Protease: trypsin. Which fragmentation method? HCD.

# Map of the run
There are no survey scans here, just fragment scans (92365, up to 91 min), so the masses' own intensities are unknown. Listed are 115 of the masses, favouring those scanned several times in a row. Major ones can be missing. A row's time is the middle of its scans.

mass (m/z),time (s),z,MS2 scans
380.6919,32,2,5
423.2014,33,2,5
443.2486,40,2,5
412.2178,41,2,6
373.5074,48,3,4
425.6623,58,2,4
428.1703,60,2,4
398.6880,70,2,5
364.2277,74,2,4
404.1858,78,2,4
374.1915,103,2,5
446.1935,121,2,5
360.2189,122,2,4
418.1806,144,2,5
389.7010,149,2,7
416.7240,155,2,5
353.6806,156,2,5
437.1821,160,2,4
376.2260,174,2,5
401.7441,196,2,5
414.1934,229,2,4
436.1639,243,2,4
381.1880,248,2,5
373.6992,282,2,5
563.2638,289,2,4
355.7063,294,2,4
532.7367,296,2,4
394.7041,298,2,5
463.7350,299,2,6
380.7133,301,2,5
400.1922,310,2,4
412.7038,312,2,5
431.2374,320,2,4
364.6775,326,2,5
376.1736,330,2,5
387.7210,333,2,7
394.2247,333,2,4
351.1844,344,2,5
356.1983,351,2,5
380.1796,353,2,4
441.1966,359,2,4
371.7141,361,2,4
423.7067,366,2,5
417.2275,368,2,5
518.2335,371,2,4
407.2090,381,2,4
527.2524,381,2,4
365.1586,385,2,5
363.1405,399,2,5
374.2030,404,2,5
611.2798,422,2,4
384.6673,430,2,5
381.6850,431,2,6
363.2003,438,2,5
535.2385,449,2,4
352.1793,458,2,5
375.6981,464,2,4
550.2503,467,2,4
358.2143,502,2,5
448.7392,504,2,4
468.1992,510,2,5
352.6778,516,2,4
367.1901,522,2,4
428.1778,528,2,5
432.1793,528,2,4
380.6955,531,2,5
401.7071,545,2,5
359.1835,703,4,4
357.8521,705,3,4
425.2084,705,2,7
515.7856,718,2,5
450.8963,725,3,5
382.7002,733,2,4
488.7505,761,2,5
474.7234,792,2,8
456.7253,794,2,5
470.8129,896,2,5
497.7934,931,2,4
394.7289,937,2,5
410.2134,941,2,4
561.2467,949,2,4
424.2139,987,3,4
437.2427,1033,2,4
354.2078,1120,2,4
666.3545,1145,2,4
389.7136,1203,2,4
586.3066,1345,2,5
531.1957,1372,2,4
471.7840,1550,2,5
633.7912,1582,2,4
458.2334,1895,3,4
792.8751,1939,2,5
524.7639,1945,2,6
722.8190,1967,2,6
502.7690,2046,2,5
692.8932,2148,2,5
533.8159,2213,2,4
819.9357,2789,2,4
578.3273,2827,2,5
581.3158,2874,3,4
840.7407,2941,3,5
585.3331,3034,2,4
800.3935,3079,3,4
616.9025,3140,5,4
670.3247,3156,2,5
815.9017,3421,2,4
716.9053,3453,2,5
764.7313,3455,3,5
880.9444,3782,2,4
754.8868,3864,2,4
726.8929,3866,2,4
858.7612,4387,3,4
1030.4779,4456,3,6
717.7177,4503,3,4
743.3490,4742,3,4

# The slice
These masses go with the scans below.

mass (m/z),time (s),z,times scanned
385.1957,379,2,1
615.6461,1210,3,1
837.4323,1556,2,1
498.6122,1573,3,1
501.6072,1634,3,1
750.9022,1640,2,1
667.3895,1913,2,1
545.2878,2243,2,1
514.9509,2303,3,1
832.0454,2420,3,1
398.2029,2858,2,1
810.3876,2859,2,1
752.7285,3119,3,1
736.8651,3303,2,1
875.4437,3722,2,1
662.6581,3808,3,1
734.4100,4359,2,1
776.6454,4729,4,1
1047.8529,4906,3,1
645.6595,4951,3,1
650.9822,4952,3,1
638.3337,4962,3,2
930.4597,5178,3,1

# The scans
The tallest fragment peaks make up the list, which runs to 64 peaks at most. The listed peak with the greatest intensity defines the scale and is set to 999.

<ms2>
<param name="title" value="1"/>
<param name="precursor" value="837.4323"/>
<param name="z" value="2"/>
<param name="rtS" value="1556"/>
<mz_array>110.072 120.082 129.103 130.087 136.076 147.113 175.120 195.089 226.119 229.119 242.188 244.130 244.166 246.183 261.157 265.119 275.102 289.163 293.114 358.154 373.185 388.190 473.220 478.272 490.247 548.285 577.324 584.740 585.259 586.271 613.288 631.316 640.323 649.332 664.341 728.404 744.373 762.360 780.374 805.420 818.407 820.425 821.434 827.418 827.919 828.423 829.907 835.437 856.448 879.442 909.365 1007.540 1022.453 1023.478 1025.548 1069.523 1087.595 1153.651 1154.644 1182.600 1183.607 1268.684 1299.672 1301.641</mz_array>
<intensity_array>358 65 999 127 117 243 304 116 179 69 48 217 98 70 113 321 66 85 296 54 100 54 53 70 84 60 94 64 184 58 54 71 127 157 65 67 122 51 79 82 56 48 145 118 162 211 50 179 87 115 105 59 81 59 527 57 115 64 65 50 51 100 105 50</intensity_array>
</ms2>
Assignment: EYLDKPAIHETMVK
Confidence in the match: 70%
Lower-ranked matches: EYLDKPALHETMVK - 30%
These differ only by I and L, which have the same mass.
Ions assigned (first sequence): immonium H = 110.072, y1-H2O = 129.103, y1-NH3 = 130.087, immonium Y = 136.076, y1 = 147.113, y2 = 246.183, a2 = 265.119, b2-H2O = 275.102, b2 = 293.114, b3-H2O = 388.190, y4 = 478.272, int PAIHE = 548.285, y10++ = 577.324, b5-H2O = 631.316, b11-H2O++ = 640.323, b5 = 649.332, y6 = 744.373, p-H2O++ = 828.423, y9-H2O = 1007.540, y9 = 1025.548, y10 = 1153.651, y11 = 1268.684

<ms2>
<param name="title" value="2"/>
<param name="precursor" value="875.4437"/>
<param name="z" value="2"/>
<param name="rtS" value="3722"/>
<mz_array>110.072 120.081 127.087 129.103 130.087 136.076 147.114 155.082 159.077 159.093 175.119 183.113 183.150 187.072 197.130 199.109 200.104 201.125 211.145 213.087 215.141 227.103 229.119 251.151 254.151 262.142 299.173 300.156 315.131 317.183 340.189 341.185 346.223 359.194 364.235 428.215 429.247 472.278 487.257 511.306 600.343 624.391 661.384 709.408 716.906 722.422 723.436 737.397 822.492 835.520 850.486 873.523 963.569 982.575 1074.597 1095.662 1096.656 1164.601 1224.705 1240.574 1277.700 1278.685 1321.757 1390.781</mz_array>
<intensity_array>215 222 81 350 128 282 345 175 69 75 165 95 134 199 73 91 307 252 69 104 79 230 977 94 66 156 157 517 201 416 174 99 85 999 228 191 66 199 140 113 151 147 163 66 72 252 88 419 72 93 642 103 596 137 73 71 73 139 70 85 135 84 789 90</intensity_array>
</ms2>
Assignment: GPIQLSWNFNYGPAGK isolated at M+1
Confidence in the match: 30%
Lower-ranked matches: TVSALPGIDEILM[+15.9949]DMK isolated at M+1 - 5%
Different peptides fit this precursor.
Ions assigned (first sequence): immonium F = 120.081, a2 = 127.087, y1-H2O = 129.103, y1-NH3 = 130.087, immonium Y = 136.076, y1 = 147.114, b2 = 155.082, immonium W = 159.093, y5 = 429.247, y11 = 1240.574

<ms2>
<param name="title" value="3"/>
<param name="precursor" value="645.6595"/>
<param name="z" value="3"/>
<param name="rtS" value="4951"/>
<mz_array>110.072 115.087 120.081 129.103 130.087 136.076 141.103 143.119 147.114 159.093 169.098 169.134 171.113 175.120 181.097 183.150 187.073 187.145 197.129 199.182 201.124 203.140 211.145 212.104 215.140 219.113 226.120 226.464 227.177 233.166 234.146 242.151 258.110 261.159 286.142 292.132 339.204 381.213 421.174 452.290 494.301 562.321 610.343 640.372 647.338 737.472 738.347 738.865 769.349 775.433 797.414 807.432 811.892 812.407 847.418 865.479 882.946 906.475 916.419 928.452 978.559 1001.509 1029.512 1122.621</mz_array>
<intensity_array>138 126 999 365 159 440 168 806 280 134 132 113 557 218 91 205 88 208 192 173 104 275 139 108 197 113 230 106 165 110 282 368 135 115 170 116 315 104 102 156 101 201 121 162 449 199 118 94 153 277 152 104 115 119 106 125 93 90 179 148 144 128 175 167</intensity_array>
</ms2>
Assignment: GLAAFATDFLMGGVSAAVSK plus a sodium ion in place of a proton (+21.982 Da), site not determined
Confidence in the match: 90%
Ions assigned: immonium F = 120.081, y1-H2O = 129.103, y1-NH3 = 130.087, a2 = 143.119, y1 = 147.114, b2 = 171.113, y2 = 234.146, b3 = 242.151, y6 = 562.321, b8 = 769.349, y9 = 775.433, y16++ = 811.892, y17++ = 847.418, y18++ = 882.946, y10 = 906.475, b9 = 916.419, a10 = 1001.509, b10 = 1029.512

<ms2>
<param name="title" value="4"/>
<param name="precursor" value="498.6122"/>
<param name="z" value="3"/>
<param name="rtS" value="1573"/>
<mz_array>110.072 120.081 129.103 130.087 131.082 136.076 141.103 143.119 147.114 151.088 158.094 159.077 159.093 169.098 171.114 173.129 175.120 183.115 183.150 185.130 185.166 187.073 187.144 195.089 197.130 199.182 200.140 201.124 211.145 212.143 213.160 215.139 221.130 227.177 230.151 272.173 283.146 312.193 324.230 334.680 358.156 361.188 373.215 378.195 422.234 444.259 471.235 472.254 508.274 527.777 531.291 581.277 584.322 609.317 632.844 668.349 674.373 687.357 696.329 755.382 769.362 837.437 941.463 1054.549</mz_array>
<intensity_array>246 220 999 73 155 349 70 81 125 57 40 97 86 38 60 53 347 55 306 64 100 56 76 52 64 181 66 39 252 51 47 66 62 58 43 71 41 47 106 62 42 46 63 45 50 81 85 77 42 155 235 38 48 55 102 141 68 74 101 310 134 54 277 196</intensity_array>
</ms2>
Assignment: KTPILWSHGIADR
Confidence in the match: 99%
Ions assigned: immonium H = 110.072, y1-NH3 = 158.094, immonium W = 159.093, y1 = 175.120, b2-H2O = 212.143, b2 = 230.151, int TPI = 312.193, int PIL = 324.230, y6++ = 334.680, y3 = 361.188, y7++ = 378.195, y11+++ = 422.234, y8++ = 471.235, y9++ = 527.777, y5 = 531.291, y10++ = 584.322, y11++ = 632.844, y6 = 668.349, y7 = 755.382, y8 = 941.463, y9 = 1054.549

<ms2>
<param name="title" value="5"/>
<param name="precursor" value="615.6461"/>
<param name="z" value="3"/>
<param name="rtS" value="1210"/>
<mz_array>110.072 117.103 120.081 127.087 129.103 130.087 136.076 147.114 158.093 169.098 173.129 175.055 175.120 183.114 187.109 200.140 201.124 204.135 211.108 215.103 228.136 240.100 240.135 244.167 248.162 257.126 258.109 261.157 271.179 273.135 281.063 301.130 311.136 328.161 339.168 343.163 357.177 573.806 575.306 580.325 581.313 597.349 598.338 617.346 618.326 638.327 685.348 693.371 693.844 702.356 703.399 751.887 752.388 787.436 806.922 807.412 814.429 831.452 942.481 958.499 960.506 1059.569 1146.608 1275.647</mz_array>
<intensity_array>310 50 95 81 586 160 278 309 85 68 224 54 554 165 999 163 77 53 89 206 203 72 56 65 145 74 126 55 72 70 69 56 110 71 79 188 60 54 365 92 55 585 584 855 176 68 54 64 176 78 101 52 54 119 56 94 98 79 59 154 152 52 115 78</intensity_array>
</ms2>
Assignment: DVQVQESVEQKPTETK
Confidence in the match: 99%
Ions assigned: y1-H2O = 129.103, y1-NH3 = 130.087, y1 = 147.114, a2 = 187.109, b2 = 215.103, y2 = 248.162, int VQE-H2O = 339.168, b3 = 343.163, int VQE = 357.177, y10++ = 573.806, y5 = 575.306, y11++ = 638.327, y12-NH3++ = 693.844, y12++ = 702.356, y6 = 703.399, y13++ = 751.887, y13++ 13C = 752.388, y14-H2O++ = 806.922, y14-NH3++ = 807.412, y7-NH3 = 814.429, y7 = 831.452, y8 = 960.506, y9 = 1059.569, y10 = 1146.608, y11 = 1275.647

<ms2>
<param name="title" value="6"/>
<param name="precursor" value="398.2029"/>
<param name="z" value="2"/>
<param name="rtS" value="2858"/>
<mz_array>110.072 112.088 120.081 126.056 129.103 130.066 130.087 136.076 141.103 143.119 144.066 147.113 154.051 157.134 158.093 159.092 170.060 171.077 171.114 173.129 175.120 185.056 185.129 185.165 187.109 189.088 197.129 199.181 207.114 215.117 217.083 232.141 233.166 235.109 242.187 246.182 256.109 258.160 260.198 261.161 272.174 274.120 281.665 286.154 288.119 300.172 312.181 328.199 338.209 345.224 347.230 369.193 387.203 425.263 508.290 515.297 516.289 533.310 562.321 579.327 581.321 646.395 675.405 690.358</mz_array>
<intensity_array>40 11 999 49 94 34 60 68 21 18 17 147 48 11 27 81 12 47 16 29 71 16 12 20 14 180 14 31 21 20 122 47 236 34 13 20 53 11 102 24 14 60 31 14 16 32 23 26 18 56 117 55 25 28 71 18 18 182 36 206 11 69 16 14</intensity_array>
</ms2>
Assignment: SEAYLGR
Confidence in the match: 98%
Ions assigned: immonium R-NH3 = 112.088, immonium Y = 136.076, y1-NH3 = 158.093, y1 = 175.120, a2 = 189.088, y2-NH3 = 215.117, b2 = 217.083, y2 = 232.141, b3 = 288.119, y3-NH3 = 328.199, y3 = 345.224, y4 = 508.290, y5 = 579.327, y6-H2O = 690.358

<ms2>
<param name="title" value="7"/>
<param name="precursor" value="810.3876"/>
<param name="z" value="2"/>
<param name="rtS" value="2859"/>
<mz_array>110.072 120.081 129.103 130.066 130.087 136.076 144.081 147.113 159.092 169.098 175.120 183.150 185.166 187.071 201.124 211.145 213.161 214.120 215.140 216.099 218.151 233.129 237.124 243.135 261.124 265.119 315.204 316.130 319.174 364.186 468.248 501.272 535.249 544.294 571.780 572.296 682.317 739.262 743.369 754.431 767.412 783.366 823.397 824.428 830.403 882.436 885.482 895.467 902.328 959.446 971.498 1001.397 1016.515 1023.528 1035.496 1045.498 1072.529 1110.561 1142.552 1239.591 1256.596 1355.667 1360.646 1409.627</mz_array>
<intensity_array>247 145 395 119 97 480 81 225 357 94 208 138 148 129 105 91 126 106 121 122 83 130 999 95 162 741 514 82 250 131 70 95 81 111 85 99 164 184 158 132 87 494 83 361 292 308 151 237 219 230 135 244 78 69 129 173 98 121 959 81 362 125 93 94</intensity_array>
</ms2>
Assignment: TYVNPYVTFTDSGR
Confidence in the match: 99%
Ions assigned: immonium F = 120.081, immonium Y = 136.076, y1 = 175.120, int VT = 201.124, int VN = 214.120, int PY-CO = 233.129, a2 = 237.124, int PY = 261.124, b2 = 265.119, y3 = 319.174, b3 = 364.186, y5 = 535.249, y10++ = 571.780, y6 = 682.317, y7 = 783.366, y8 = 882.436, y9 = 1045.498, y10 = 1142.552, y11 = 1256.596, y12 = 1355.667

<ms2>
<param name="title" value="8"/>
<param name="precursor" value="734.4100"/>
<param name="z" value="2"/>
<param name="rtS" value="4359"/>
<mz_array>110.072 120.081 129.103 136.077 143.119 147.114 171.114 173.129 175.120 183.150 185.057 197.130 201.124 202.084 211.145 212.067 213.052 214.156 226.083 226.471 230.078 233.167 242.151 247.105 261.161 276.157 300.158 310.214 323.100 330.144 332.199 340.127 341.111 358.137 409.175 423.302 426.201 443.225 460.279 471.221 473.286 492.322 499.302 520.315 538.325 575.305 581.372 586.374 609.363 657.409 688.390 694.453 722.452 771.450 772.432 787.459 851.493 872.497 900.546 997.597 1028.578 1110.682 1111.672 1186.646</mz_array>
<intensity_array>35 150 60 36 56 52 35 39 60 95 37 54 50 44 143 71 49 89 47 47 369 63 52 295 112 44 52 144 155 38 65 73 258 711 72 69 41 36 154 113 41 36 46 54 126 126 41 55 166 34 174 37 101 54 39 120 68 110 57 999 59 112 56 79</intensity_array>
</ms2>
Assignment: DNQLPLVLDALEK
Confidence in the match: 99%
Ions assigned: y1-H2O = 129.103, y1 = 147.114, int LP-CO = 183.150, a2 = 202.084, int LP = 211.145, b2-H2O = 212.067, b2-NH3 = 213.052, int QL-CO = 214.156, b2 = 230.078, int QL = 242.151, y2 = 276.157, int LDA = 300.158, int PLV = 310.214, a3 = 330.144, b3-H2O = 340.127, b3-NH3 = 341.111, b3 = 358.137, int LPLV = 423.302, a4 = 443.225, y4 = 460.279, b4 = 471.221, y9++ = 499.302, int PLVLD = 538.325, y5 = 575.305, int PLVLDA = 609.363, y6 = 688.390, y7 = 787.459, y8 = 900.546, y9 = 997.597, y10 = 1110.682

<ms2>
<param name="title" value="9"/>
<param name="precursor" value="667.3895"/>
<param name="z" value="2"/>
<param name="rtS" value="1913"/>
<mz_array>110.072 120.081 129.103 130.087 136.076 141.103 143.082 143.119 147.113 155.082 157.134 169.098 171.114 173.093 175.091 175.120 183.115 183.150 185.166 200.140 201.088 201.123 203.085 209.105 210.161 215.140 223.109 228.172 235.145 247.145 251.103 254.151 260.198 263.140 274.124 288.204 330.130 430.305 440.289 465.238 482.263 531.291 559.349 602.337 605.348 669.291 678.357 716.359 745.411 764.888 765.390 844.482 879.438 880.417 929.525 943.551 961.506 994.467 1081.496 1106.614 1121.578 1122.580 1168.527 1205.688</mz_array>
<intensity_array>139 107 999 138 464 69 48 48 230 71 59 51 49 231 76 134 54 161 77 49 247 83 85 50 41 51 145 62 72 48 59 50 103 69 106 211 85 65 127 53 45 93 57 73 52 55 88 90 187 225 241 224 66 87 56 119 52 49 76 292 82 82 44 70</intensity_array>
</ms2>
Assignment: KVYVVGEEGILK
Confidence in the match: 99%
Ions assigned: y1-H2O = 129.103, y1-NH3 = 130.087, immonium Y = 136.076, y1 = 147.113, b2-H2O = 210.161, b2 = 228.172, y2 = 260.198, y4 = 430.305, y5 = 559.349, y7 = 745.411, y8 = 844.482, y9 = 943.551, b9 = 961.506, y10 = 1106.614, y11 = 1205.688

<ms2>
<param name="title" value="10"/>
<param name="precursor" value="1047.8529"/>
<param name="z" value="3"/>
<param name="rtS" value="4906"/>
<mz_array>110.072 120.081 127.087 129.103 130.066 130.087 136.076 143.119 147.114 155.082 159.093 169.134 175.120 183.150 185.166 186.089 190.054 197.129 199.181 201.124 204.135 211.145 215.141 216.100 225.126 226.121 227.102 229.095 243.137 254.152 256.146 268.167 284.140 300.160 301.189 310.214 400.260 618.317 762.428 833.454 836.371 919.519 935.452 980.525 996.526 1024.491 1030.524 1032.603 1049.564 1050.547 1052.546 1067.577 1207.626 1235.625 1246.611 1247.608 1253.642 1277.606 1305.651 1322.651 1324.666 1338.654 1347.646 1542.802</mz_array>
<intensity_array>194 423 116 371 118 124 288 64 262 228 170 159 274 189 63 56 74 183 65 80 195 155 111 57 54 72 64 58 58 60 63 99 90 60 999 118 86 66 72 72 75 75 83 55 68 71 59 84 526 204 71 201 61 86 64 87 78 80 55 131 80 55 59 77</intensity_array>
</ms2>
Assignment: no confident match

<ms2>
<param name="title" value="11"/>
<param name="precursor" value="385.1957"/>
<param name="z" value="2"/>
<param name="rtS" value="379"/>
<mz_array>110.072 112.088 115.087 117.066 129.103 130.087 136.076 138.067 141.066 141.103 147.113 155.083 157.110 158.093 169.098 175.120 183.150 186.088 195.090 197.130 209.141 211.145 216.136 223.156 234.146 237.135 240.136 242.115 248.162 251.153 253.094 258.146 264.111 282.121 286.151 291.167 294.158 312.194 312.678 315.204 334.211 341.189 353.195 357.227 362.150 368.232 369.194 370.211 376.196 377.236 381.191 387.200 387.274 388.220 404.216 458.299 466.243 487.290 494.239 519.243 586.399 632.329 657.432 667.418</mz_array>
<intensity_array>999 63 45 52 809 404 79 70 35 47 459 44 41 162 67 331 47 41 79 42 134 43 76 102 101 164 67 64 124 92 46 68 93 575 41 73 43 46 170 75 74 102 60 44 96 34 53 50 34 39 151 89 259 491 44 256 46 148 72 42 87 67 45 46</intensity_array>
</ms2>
Assignment: HLDGAEK
Confidence in the match: 80%
Ions assigned: immonium H = 110.072, y1-H2O = 129.103, y1-NH3 = 130.087, y1 = 147.113, a2 = 223.156, b2 = 251.153, y2-H2O = 258.146, p-H2O++ = 376.196, y4 = 404.216, a5 = 466.243, b5 = 494.239, y5 = 519.243, y6 = 632.329

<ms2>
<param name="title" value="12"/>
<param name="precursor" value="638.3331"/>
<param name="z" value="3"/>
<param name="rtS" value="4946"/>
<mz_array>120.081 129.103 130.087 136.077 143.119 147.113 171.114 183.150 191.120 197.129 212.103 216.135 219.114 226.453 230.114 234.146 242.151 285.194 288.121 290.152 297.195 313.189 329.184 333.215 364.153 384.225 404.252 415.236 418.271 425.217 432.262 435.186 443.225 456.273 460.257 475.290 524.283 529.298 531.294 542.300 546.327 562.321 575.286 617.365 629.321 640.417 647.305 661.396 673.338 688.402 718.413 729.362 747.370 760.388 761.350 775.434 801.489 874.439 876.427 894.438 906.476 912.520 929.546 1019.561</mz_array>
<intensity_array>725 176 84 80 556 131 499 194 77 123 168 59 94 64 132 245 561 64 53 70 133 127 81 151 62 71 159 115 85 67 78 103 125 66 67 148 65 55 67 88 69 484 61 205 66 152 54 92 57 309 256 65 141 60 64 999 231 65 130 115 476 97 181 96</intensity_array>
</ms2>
Against scan 3, this peptide measures about 21.98 Da lighter. Recurring here: that scan's b2, b3, y1, y2, y6, y9 and y10. Moved by the same mass: that scan's b8 to 747.370, b9 to 894.438.
Assignment: GLAAFATDFLMGGVSAAVSK
Confidence in the match: 99%
Ions assigned: immonium F = 120.081, y1-H2O = 129.103, y1-NH3 = 130.087, a2 = 143.119, y1 = 147.113, b2 = 171.114, int AF-CO = 191.120, int SAA-H2O = 212.103, y2-H2O = 216.135, int AF = 219.114, int SAA = 230.114, y2 = 234.146, b3 = 242.151, a4 = 285.194, int ATD = 288.121, int AAF = 290.152, b4 = 313.189, int VSAA = 329.184, y3 = 333.215, int TDF = 364.153, y4 = 404.252, a5 = 432.262, int FATD = 435.186, b5 = 460.257, y5 = 475.290, b6 = 531.294, y6 = 562.321, y7 = 661.396, y8 = 718.413, b8-H2O = 729.362, b8 = 747.370, y9 = 775.434, b9-H2O = 876.427, b9 = 894.438, y10 = 906.476, y11 = 1019.561

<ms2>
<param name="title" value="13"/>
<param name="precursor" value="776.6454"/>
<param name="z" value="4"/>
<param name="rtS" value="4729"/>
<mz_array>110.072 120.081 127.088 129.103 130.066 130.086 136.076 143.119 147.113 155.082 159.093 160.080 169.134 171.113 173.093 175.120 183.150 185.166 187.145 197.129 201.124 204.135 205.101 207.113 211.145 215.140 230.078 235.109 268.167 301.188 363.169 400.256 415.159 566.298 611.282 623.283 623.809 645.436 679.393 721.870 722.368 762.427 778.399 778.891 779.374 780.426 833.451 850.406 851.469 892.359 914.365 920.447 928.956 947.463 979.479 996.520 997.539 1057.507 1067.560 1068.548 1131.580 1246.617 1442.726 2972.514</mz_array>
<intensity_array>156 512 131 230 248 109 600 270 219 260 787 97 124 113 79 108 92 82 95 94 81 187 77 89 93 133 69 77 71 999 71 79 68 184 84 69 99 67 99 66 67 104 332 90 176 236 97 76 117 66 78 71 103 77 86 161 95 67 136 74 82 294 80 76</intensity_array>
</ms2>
Assignment: GPLEDLADHIADPVNNN[+0.9840]AWLIATNFVPGK isolated at M+1
Confidence in the match: 30%
Lower-ranked matches: GPLEDLADHIADPVNN[+0.9840]NAWLIATNFVPGK isolated at M+1 - 25%; GPLEDLADHIADPVNNNAWLIATNFVPGK isolated at M+2 - 20%; GPLEDLADHIADPVN[+0.9840]NNAWLIATNFVPGK isolated at M+1 - 10%
A deamidated peptide is hard to tell from a heavier isotope of the unmodified one.
Ions assigned (first sequence): immonium H = 110.072, immonium F = 120.081, a2 = 127.088, y1-H2O = 129.103, y1-NH3 = 130.086, y1 = 147.113, b2 = 155.082, immonium W = 159.093, int PV-CO = 169.134, int AT = 173.093, int PL-CO = 183.150, int PV = 197.129, y2 = 204.135, int PL = 211.145, int NN[+0.9840] = 230.078, b3 = 268.167, y3 = 301.188, int TNF = 363.169, y4 = 400.256, int NNN[+0.9840]A = 415.159, int PVNNN[+0.9840]A = 611.282, b14++ = 722.368, y8 = 833.451

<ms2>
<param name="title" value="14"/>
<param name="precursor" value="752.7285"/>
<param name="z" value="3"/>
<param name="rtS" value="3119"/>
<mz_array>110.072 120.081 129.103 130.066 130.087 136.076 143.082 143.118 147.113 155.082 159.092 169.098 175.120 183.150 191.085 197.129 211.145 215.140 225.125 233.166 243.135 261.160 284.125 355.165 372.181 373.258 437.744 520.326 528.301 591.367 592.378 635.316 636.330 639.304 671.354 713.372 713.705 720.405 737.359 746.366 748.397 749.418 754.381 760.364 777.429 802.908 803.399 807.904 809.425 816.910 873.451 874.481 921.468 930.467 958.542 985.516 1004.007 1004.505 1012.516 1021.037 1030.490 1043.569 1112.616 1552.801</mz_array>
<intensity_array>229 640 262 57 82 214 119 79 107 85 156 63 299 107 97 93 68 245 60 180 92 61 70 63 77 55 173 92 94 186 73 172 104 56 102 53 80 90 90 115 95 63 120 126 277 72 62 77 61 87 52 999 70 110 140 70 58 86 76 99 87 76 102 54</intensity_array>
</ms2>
Assignment: IFNGSGKPIDN[+0.9840]GPPILPEAYR
Confidence in the match: 70%
Lower-ranked matches: IFN[+0.9840]GSGKPIDNGPPILPEAYR - 15%
The peaks do not settle the modification site.
Ions assigned (first sequence): immonium F = 120.081, immonium Y = 136.076, y1 = 175.120, a2 = 233.166, b2 = 261.160, y9++ = 528.301, y5 = 635.316, y6 = 748.397, y8 = 958.542, b10-NH3 = 1012.516, y10 = 1112.616, y14 = 1552.801

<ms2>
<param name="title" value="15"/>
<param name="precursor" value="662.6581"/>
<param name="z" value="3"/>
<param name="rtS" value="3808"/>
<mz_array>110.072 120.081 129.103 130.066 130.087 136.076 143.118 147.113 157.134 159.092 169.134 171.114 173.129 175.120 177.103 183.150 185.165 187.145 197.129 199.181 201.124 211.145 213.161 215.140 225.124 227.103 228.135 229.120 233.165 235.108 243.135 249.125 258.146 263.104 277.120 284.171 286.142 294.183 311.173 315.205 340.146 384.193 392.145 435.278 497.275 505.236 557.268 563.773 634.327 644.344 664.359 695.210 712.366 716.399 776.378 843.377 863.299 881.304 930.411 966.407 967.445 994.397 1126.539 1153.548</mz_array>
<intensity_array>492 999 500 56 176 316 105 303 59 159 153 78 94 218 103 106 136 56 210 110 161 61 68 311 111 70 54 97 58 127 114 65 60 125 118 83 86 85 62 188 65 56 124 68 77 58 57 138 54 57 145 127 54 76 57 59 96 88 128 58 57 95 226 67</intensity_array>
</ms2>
Assignment: ELDFELLPVNMQTGDHK
Confidence in the match: 90%
Ions assigned: immonium H = 110.072, immonium F = 120.081, y1-H2O = 129.103, y1-NH3 = 130.087, y1 = 147.113, a2 = 215.140, b2-H2O = 225.124, b2 = 243.135, y2 = 284.171, int PVN = 311.173, b3-H2O = 340.146, int DFE = 392.145, b4 = 505.236, y5 = 557.268, y10++ = 563.773, y8 = 930.411, y10 = 1126.539

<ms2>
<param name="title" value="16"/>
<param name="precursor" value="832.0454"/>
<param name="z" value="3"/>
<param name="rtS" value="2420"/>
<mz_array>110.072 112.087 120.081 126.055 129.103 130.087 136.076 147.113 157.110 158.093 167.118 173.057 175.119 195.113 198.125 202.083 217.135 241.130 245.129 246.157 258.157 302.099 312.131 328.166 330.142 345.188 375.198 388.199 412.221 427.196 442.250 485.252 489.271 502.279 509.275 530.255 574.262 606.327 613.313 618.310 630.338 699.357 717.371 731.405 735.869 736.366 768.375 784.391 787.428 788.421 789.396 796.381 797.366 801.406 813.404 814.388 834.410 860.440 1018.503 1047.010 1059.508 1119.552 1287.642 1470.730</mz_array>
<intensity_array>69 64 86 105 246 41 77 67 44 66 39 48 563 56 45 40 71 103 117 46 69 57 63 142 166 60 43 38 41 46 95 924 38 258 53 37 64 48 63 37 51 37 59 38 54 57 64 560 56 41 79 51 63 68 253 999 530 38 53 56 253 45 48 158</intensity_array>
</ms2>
Assignment: DGEADQSNFKDPATSAELEVQDK
Confidence in the match: 90%
Ions assigned: immonium F = 120.081, y1-H2O = 129.103, y1-NH3 = 130.087, y1 = 147.113, b2 = 173.057, b3 = 302.099, y4 = 489.271, y5 = 618.310, y6 = 731.405, y7 = 860.440, y9 = 1018.503, y10 = 1119.552, y12 = 1287.642

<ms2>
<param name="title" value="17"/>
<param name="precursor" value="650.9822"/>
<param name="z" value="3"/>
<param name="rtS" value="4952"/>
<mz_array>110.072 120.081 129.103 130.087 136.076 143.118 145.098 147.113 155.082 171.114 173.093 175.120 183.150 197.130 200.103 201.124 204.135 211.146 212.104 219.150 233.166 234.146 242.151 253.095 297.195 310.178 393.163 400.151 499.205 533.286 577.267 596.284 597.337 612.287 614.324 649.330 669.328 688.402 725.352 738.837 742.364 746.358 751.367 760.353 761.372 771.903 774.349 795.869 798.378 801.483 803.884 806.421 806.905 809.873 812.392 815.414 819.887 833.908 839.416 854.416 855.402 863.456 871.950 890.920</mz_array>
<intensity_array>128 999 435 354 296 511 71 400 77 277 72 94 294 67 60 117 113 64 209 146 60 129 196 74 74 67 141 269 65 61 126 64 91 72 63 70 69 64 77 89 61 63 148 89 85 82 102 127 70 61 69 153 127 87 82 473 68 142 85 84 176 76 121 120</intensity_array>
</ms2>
Assignment: GLAAFATDFLMGGVSAAVSK and a calcium ion in place of two protons (+37.947 Da), position not fixed by the fragments
Confidence in the match: 35%
Ions assigned: immonium F = 120.081, y1-H2O = 129.103, y1-NH3 = 130.087, a2 = 143.118, y1 = 147.113, b2 = 171.114, y2 = 234.146, b3 = 242.151, y16++ = 819.887, y17++ = 855.402, y18++ = 890.920

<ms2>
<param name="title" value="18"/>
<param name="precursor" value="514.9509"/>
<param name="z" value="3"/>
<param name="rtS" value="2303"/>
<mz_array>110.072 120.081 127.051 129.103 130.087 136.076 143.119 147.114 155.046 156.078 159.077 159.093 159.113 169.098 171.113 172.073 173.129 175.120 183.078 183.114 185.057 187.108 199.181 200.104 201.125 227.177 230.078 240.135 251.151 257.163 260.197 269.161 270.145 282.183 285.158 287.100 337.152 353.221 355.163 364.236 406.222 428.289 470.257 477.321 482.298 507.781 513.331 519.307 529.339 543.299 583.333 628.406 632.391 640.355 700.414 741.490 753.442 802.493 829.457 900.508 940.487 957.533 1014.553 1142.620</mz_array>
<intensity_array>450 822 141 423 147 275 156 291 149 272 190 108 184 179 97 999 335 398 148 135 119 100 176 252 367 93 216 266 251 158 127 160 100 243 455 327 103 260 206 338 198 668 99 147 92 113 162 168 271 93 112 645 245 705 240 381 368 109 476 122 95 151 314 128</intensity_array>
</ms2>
Assignment: ISVTGAGGFIGSHIAR
Confidence in the match: 99%
Ions assigned: immonium H = 110.072, immonium F = 120.081, a2 = 173.129, y1 = 175.120, b2-H2O = 183.114, b2 = 201.125, b3-H2O = 282.183, y10++ = 507.781, y11++ = 543.299, y5 = 583.333, y6 = 640.355, y7 = 753.442, y8 = 900.508, y9 = 957.533, y10 = 1014.553, y12 = 1142.620

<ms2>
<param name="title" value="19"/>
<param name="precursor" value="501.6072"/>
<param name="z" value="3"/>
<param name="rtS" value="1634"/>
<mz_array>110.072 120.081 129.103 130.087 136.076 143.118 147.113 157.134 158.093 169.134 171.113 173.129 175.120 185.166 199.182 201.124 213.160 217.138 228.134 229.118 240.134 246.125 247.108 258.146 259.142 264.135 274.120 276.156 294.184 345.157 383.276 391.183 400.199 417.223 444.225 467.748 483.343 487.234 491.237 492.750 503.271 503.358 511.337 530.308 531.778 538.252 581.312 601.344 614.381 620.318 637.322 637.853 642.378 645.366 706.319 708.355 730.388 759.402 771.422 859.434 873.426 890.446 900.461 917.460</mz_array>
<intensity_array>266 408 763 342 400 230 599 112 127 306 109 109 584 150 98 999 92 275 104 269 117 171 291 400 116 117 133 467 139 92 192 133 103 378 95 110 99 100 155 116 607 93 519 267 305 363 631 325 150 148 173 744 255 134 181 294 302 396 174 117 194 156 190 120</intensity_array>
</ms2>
Assignment: RIIQMEEAIQNR isolated at M+2
Confidence in the match: 99%
Ions assigned: y1-NH3 = 158.093, y1 = 175.120, b3 = 383.276, y3-NH3 = 400.199, y3 = 417.223, a4 = 483.343, b4 = 511.337, y4 = 530.308, y5 = 601.344, a5 = 614.381, b5 = 642.378, y6 = 730.388, b6 = 771.422, y7 = 859.434, b7 = 900.461

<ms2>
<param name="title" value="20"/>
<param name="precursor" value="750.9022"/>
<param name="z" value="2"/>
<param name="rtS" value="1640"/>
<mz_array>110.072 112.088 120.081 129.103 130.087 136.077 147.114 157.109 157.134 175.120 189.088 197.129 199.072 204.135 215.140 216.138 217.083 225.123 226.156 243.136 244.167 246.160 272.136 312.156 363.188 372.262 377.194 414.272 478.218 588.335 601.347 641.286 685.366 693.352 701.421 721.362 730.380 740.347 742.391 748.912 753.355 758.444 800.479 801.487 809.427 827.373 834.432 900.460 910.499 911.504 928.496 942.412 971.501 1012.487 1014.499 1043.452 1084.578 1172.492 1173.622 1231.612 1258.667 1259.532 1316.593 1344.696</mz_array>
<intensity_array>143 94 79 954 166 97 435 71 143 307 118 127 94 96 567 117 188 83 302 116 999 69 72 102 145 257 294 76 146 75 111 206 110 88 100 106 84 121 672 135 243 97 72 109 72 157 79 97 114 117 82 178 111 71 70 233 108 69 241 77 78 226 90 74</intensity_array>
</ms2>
Assignment: RIIQMEEAIQNR
Confidence in the match: 99%
Ions assigned: immonium R-NH3 = 112.088, y1-H2O = 157.109, y1 = 175.120, y2-NH3 = 272.136, y5 = 601.347, y6 = 730.380, p-NH3++ = 742.391, b7 = 900.460, b8 = 971.501, b9 = 1084.578, y10 = 1231.612, y11 = 1344.696
Probably mixed in: ELSETDSVYDSEK (2+), giving y1 = 147.114, b2 = 243.136, y3 = 363.188, y4 = 478.218, y6 = 740.347, y8 = 942.412, y9 = 1043.452, y10 = 1172.492, y11 = 1259.532

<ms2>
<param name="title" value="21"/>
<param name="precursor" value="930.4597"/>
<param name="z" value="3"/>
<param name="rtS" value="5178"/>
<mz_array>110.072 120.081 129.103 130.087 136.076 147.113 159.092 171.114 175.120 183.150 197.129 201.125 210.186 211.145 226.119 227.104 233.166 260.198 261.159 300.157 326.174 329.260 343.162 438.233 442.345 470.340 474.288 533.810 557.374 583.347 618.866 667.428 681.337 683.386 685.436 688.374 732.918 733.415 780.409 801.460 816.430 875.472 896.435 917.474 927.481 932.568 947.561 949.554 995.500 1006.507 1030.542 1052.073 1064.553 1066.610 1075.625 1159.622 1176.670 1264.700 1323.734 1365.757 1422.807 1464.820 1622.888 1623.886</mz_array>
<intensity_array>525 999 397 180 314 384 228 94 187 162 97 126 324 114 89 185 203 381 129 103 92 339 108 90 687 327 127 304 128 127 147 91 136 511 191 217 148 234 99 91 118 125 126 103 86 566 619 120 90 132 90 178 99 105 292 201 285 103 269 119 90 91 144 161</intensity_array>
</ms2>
Assignment: ILNDPELMAAFQDPEVMAALQDVMK
Confidence in the match: 60%
Ions assigned: immonium F = 120.081, y1-H2O = 129.103, y1-NH3 = 130.087, y1 = 147.113, y8++ = 438.233, y8 = 875.472, y9 = 1006.507

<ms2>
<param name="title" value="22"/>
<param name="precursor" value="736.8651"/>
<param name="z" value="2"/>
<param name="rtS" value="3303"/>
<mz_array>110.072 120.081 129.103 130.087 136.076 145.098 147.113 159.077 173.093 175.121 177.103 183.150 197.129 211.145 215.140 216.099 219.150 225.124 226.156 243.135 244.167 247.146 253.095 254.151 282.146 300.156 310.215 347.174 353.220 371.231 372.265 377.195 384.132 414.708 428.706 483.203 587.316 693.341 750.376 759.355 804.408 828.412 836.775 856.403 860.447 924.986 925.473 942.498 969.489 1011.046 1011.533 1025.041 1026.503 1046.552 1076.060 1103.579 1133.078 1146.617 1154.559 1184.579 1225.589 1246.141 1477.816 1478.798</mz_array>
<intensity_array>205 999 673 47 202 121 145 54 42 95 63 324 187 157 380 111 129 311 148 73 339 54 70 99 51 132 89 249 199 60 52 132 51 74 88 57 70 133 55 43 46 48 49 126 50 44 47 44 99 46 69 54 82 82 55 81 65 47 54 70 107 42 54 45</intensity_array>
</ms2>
Assignment: FVAGAFEYPLSDR isolated at M+1
Confidence in the match: 75%
Ions assigned: immonium F = 120.081, immonium Y = 136.076, y1 = 175.121, a2 = 219.150, b2 = 247.146, int AGAF = 347.174, y5 = 587.316, y6 = 750.376, y8 = 1026.503, y10 = 1154.559, y11 = 1225.589

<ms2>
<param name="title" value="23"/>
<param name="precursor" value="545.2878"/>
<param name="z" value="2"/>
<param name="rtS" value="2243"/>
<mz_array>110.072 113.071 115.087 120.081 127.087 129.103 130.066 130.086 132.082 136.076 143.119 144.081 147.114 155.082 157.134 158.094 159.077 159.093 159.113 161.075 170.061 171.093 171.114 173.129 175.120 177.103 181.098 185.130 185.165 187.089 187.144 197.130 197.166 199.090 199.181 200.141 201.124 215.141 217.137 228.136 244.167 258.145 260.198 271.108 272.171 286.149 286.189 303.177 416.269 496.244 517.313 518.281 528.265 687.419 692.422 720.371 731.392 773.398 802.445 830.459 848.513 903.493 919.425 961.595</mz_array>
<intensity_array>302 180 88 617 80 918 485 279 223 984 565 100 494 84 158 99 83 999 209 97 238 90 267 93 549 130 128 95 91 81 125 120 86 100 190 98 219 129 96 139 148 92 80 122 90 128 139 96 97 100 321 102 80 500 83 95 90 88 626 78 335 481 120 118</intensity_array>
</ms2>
Assignment: WTDGLTLQR
Confidence in the match: 99%
Ions assigned: y1-NH3 = 158.094, immonium W = 159.093, y1 = 175.120, y2-NH3 = 286.149, y2 = 303.177, y4 = 517.313, y6 = 687.419, y7 = 802.445, y8 = 903.493

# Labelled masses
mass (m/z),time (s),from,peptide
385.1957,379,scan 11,HLDGAEK (uncertain)
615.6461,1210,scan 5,DVQVQESVEQKPTETK
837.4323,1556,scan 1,EYLDKPAIHETMVK (I or L uncertain)
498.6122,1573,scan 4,KTPILWSHGIADR
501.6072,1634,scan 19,RIIQMEEAIQNR isolated at M+2
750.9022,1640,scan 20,RIIQMEEAIQNR
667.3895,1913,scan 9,KVYVVGEEGILK
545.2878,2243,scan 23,WTDGLTLQR
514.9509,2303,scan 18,ISVTGAGGFIGSHIAR
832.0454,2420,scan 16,DGEADQSNFKDPATSAELEVQDK
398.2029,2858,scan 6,SEAYLGR
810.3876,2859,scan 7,TYVNPYVTFTDSGR
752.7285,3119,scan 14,IFNGSGKPIDN[+0.9840]GPPILPEAYR (site uncertain)
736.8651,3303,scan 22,FVAGAFEYPLSDR isolated at M+1 (uncertain)
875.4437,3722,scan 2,GPIQLSWNFNYGPAGK isolated at M+1 (only a guess)
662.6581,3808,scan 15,ELDFELLPVNMQTGDHK
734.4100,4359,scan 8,DNQLPLVLDALEK
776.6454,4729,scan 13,GPLEDLADHIADPVNNN[+0.9840]AWLIATNFVPGK isolated at M+1 (uncertain)
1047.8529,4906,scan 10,unknown
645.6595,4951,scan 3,GLAAFATDFLMGGVSAAVSK with a sodium ion in place of a proton (+21.982 Da); the site is not settled
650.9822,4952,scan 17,"GLAAFATDFLMGGVSAAVSK, carrying a calcium ion in place of two protons (+37.947 Da) at an undetermined site (only a guess)"
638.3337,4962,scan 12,GLAAFATDFLMGGVSAAVSK
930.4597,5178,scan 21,ILNDPELMAAFQDPEVMAALQDVMK (uncertain)